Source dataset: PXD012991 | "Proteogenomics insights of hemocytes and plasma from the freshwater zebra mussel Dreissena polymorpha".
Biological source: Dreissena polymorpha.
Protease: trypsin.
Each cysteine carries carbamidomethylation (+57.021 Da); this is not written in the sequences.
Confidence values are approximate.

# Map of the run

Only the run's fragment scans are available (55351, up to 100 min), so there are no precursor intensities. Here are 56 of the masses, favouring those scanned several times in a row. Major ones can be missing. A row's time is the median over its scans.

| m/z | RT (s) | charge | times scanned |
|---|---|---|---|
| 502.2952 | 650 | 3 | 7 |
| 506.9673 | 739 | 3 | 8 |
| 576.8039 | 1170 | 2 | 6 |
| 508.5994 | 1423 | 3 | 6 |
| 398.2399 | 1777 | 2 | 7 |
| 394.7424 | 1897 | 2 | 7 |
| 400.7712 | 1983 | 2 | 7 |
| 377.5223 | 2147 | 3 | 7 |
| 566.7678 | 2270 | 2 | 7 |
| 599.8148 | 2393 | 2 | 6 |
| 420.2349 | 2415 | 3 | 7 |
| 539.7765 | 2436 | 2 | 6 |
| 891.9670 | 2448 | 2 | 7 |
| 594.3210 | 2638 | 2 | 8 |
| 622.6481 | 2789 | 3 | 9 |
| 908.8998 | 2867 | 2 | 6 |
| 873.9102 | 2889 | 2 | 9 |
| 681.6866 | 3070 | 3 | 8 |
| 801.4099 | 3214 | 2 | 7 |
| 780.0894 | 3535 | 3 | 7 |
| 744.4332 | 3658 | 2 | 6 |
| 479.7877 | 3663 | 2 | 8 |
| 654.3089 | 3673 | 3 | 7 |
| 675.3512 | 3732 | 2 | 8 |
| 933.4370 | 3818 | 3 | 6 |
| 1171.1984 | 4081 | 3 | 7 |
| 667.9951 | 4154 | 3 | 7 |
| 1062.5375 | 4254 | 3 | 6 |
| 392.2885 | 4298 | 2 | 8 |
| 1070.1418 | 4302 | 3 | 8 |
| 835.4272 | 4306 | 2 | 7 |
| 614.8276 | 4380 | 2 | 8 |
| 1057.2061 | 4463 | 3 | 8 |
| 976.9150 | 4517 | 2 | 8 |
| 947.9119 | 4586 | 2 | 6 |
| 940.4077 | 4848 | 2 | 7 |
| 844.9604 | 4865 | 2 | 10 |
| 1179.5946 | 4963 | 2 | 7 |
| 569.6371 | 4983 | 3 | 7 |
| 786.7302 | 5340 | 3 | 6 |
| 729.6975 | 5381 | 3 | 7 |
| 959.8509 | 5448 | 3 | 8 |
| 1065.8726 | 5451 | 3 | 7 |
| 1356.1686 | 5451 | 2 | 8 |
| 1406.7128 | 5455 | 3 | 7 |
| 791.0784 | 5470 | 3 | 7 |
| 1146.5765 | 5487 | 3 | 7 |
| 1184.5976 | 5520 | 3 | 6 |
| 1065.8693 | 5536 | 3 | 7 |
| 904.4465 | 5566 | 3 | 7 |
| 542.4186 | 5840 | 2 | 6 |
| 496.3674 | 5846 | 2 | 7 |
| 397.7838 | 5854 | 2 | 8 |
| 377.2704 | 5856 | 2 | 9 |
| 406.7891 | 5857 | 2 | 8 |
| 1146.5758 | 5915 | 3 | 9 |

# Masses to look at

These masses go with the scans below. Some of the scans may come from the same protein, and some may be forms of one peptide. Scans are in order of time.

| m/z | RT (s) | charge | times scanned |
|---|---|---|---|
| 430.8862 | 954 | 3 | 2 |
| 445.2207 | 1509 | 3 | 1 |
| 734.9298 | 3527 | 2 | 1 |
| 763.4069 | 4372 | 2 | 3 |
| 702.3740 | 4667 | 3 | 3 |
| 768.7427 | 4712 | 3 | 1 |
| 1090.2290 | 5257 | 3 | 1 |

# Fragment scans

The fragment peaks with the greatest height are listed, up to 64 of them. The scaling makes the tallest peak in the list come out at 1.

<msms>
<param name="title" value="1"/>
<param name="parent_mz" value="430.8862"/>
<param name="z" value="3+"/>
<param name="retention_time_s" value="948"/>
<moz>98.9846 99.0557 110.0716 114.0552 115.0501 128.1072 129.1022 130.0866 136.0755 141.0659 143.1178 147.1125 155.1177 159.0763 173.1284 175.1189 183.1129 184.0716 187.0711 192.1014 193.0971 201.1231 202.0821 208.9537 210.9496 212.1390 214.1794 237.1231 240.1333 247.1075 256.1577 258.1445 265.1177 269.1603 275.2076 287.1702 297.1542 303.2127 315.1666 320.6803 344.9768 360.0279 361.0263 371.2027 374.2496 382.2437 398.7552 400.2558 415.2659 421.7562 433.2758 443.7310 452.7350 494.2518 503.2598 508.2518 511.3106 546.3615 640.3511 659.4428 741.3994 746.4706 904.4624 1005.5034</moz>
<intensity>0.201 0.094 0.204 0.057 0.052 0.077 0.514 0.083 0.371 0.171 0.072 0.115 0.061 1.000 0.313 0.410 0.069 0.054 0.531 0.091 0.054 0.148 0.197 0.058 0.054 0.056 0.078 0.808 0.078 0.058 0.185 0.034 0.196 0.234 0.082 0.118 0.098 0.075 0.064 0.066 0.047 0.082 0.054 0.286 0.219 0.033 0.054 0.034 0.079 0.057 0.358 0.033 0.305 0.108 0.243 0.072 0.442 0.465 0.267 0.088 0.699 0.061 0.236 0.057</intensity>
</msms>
Fragment assignments: a2 159.08; internal-TY-CO 237.12; y6 741.40; b2 187.07; y4 511.31; y1 175.12; imm Y 136.08; internal-VT-CO 173.13; y7++ 452.74; y6++ 371.20; y5 640.35; y8++ 503.26; y7 904.46; y3 374.25; imm H 110.07; internal-TY 265.12; y4++ 256.16; internal-VT 201.12; y8-H2O++ 494.25; y2 303.21; internal-VT-H2O 183.11; y5++ 320.68; internal-TY-H2O 247.11; y8 1005.50; a3 258.14; y7-H2O++ 443.73
Best match: DAVTYTEHAKR (confidence 0.99)
Source protein: Histone H4 (DPMN_003386, A0A9D4BDI8)

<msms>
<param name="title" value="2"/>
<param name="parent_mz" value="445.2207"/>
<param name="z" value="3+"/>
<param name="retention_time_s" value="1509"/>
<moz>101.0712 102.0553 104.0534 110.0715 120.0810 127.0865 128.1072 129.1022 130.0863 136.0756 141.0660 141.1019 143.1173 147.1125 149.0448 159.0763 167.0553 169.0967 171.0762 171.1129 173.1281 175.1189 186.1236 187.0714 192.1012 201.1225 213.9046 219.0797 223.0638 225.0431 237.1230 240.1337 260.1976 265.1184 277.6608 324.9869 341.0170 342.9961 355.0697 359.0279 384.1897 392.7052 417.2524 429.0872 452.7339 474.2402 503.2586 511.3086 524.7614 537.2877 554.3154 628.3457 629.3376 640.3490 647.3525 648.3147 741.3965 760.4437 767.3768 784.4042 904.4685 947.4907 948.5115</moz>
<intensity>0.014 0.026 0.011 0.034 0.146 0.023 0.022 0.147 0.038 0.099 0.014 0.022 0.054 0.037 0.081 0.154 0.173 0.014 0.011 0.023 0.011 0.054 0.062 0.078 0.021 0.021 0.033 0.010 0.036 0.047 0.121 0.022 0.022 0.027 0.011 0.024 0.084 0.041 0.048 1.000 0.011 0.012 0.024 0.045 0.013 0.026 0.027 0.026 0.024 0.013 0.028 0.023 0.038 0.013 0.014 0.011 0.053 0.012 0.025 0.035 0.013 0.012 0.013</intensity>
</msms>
Compared with scan 1, the neutral mass is about 43.00 Da heavier. Shared peaks include that scan's b2 and y1. Moved by the same mass, divided by the ion's charge: that scan's y3 to 417.25, y4 to 554.32, y4++ to 277.66, y6 to 784.40, y6++ to 392.71.
Fragment assignments: a2 159.08; imm Y 136.08; b2 187.07; y1 175.12; y6 784.40; imm H 110.07; y4 554.32; imm E 102.06; y7++ 474.24; y6-NH3 767.38; y3 417.25; y8++ 524.76; y4-NH3 537.29; y6++ 392.71; y4++ 277.66; y6-NH3++ 384.19
Best match: DAVTYTEHAK(+43.01)R (confidence 0.75)
Source protein: Histone H4 (DPMN_003386, A0A9D4BDI8), if the peptide is right

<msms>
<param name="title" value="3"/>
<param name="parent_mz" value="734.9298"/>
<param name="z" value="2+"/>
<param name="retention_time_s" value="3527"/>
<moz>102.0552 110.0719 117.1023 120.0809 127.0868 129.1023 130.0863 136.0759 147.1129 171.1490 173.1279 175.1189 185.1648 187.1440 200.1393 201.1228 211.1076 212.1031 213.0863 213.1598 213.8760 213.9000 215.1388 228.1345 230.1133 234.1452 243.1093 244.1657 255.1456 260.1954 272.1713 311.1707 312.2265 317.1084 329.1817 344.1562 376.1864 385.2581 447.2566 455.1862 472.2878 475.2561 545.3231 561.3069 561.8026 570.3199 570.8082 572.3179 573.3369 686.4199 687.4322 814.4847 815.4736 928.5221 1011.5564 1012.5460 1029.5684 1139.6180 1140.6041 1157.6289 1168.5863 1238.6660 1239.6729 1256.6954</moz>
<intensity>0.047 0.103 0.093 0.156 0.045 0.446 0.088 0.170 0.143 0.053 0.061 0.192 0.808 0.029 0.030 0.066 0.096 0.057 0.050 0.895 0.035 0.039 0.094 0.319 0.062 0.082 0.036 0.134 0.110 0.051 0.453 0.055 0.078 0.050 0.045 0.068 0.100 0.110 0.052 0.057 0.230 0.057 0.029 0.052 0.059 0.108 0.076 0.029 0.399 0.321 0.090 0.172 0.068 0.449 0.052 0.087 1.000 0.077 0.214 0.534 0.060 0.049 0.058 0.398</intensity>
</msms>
Fragment assignments: y9 1029.57; b2 213.16; a2 185.16; y10 1157.63; y2 272.17; y8 928.52; y5 573.34; y11 1256.70; y6 686.42; internal-VQ 228.13; y4 472.29; y10-NH3 1140.60; y1 175.12; y7 814.48; y2-NH3 255.15; y3 385.26; internal-LT 215.14; y9-NH3 1012.55; b3 312.23; y10-H2O 1139.62; y10-NH3++ 570.81; internal-QTN 344.16; internal-SL 201.12; internal-QT 230.11; internal-SL-CO 173.13; y11-NH3 1239.67; internal-QT-H2O 212.10; internal-VQT-H2O 311.17; y9-H2O 1011.56; internal-VQT 329.18; internal-NQ 243.11; internal-VQ-CO 200.14; internal-LT-CO 187.14
Best match: LVVQTNQLTSLPR (confidence 0.99)
Source protein: Protein Sur-8 homolog (DPMN_000923, A0A9D4RSK7)

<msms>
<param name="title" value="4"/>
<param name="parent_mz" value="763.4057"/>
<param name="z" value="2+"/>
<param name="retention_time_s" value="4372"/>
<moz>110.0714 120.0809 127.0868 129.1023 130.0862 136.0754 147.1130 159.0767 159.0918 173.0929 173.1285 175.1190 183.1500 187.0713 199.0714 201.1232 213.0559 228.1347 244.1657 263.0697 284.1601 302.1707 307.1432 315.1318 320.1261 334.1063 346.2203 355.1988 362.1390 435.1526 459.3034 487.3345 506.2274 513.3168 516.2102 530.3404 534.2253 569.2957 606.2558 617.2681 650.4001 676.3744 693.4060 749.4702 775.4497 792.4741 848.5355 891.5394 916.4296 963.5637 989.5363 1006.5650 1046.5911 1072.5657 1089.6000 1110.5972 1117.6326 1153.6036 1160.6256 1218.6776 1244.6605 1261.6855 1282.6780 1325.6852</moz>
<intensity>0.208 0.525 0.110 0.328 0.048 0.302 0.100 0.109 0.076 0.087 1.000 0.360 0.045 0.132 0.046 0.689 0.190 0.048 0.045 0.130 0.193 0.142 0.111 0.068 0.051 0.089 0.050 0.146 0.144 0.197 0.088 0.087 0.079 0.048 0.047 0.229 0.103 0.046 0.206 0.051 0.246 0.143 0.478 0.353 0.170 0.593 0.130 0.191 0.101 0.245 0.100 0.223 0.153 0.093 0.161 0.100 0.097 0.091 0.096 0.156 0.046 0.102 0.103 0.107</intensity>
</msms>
Fragment assignments: a2 173.13; b2 201.12; y6 792.47; y5 693.41; y1 175.12; imm Y 136.08; y4 530.34; y8 1006.57; internal-TAM(+15.99)D 435.15; b3-H2O 284.16; y7 891.54; y6-NH3 775.45; y9-CH4SO 1089.60; b4-H2O 355.20; internal-M(+15.99)DV 362.14; y5-NH3 676.37; b3 302.17; internal-M(+15.99)D 263.07; y11 1325.69; y11-CH4SO 1261.69; y8-NH3 989.54; y9 1153.60; internal-AM(+15.99)D 334.11; y3 459.30; internal-TA 173.09; internal-TAM(+15.99) 320.13; y2 346.22; y4-NH3 513.32
Best match: TVTAM(+15.99)DVVYALK(+43.01)R (confidence 0.90)
Source protein: Histone H4 (DPMN_003386, A0A9D4BDI8)

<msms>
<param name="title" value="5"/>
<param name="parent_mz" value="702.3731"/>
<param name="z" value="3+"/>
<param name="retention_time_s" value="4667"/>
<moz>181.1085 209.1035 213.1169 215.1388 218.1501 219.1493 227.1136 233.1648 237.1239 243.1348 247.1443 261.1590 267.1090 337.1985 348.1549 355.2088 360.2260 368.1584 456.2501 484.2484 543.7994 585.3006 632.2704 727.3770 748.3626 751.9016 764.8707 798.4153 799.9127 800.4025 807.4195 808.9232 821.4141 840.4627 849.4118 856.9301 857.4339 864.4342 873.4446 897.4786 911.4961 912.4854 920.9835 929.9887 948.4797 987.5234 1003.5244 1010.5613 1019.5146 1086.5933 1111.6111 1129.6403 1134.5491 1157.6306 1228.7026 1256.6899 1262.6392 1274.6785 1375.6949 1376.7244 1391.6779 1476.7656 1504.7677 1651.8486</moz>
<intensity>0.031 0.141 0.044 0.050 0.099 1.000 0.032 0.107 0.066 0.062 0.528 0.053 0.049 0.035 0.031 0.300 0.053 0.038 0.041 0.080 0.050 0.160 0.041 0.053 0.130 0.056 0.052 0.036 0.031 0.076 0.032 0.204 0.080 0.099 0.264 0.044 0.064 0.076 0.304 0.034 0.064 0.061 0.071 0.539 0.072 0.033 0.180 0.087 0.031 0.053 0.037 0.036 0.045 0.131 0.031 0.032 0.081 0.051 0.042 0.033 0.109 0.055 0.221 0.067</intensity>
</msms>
Fragment assignments: a2 219.15; y16++ 929.99; b2 247.14; y15++ 873.44; y3 355.21; y7 849.41; y14++ 808.92; y17++ 1003.52; y5 585.30; internal-HA 209.10; b10 1157.63; y6 748.36; internal-FL-CO 233.16; y2 218.15; y4 484.25; y15-H2O++ 864.43; y14-NH3++ 800.40; y8 948.48; y16-H2O++ 920.98; internal-LE 243.13; y13++ 751.90; b9 1086.59; internal-FL 261.16; b3 360.23; internal-LE-CO 215.14; b9++ 543.80; internal-EH 267.11; y10 1134.55; internal-TEH 368.16; a10 1129.64; y3-H2O 337.20; b11 1256.69; y9 1019.51; a11 1228.70; y14-H2O++ 799.91; internal-HA-CO 181.11
Best match: VFLENVIRDAVTYTEHAK (confidence 0.99)
Source protein: Histone H4 (DPMN_003386, A0A9D4BDI8)

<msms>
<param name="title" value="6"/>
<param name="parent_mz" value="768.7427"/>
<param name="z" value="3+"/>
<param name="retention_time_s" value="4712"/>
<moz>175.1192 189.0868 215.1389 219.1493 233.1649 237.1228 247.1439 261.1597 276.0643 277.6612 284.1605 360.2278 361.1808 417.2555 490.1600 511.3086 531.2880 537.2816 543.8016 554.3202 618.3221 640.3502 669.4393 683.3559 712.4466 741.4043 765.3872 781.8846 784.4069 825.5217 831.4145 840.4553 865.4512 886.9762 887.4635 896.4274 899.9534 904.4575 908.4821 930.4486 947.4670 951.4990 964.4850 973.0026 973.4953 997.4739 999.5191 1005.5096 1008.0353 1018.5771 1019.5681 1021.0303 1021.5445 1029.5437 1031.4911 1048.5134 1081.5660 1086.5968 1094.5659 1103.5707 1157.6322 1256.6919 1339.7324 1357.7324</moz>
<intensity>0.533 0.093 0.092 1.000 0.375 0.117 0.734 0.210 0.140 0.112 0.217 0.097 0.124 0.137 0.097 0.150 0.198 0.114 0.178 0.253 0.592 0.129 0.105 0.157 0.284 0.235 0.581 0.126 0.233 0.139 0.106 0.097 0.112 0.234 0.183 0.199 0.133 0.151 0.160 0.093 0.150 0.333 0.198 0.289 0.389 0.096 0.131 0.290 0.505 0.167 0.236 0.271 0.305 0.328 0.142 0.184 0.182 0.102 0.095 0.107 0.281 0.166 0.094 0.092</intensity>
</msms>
Compared with scan 5, this peptide measures about 199.11 Da heavier. Recurring here: that scan's b2, b3, b9, b9++, b10 and b11. Shifted by that mass: that scan's y2 to 417.26 (y3 here), y3 to 554.32 (y4 here), y4 to 683.36 (y5 here), y5 to 784.41 (y6 here), y6 to 947.47 (y7 here).
Fragment assignments: a2 219.15; b2 247.14; y1 175.12; internal-FL-CO 233.16; y17++ 1029.54; y16++ 973.00; b10 1157.63; y17-NH3++ 1021.03; y4 554.32; y6 784.41; internal-FL 261.16; y16-NH3++ 964.49; y8 1048.51; b9++ 543.80; b11 1256.69; y15++ 908.48; y5 683.36; y7 947.47; y8-NH3 1031.49; y3 417.26; y15-NH3++ 899.95; y4-NH3 537.28; y4++ 277.66; b9 1086.60; b3 360.23; y18-NH3++ 1094.57; b12-H2O 1339.73; y7-NH3 930.45; b12 1357.73
Best match: VFLENVIRDAVTYTEHAK(+43.01)R (confidence 0.90)
Source protein: Histone H4 (DPMN_003386, A0A9D4BDI8)

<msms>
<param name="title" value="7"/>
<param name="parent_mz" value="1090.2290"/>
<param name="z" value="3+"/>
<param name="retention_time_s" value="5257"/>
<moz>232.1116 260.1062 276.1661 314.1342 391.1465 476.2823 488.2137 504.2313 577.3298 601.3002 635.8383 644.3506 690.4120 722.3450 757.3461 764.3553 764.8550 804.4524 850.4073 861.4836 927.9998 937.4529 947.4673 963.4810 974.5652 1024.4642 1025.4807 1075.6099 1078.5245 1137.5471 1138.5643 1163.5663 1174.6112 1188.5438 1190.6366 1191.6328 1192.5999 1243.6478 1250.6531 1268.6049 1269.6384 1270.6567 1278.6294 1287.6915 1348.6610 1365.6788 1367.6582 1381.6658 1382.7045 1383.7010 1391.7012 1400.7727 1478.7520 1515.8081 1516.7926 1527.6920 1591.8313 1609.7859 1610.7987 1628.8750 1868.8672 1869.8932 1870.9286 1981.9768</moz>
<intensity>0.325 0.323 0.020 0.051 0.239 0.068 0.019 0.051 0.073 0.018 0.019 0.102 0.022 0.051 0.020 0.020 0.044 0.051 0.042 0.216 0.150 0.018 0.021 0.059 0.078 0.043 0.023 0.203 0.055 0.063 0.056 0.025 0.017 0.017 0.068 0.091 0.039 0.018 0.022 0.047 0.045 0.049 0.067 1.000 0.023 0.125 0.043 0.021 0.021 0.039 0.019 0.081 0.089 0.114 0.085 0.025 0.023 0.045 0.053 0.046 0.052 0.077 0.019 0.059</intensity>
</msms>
Fragment assignments: y12 1287.69; a2 232.11; b2 260.11; b3 391.15; y8 861.48; y10 1075.61; y14 1515.81; y12++ 644.35; y11 isotope 1191.63; y13 1400.77; y9 974.57; y5 577.33; y4 476.28; y11 1190.64; b17 1981.98; b16 1868.87; y7 804.45; internal-PDT 314.13; b4 504.23; y12-NH3 1270.66; y15 1628.88; b13 1527.69; y6 690.41; b13++ 764.36; y2 276.17; y12-NH3++ 635.84
Best match: CVMLSSLDLQHNELLDIPDTLGNLTSLTR (confidence 0.99)
Source protein: Protein Sur-8 homolog (DPMN_000923, A0A9D4RSK7)

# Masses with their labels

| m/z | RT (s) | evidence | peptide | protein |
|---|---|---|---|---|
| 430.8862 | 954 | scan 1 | DAVTYTEHAKR | Histone H4 (A0A9D4BDI8) |
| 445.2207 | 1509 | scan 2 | DAVTYTEHAK(+43.01)R (uncertain) | Histone H4 (A0A9D4BDI8), if the peptide is right |
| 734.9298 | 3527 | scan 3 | LVVQTNQLTSLPR | Protein Sur-8 homolog (A0A9D4RSK7) |
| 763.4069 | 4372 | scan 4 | TVTAM(+15.99)DVVYALK(+43.01)R | Histone H4 (A0A9D4BDI8) |
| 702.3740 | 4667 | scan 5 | VFLENVIRDAVTYTEHAK | Histone H4 (A0A9D4BDI8) |
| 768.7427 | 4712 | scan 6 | VFLENVIRDAVTYTEHAK(+43.01)R | Histone H4 (A0A9D4BDI8) |
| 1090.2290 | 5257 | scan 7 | CVMLSSLDLQHNELLDIPDTLGNLTSLTR | Protein Sur-8 homolog (A0A9D4RSK7) |

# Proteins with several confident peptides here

- Scans 1, 4, 5 and 6: 4 peptides of Histone H4 (DPMN_003386, A0A9D4BDI8). These scans cover residues 61-79 and 81-93 of its 103 residues. Scan 2 may belong here too.
- Scans 3 and 7: 2 peptides of Protein Sur-8 homolog (DPMN_000923, A0A9D4RSK7). These scans cover residues 294-322 and 510-522 of its 525 residues.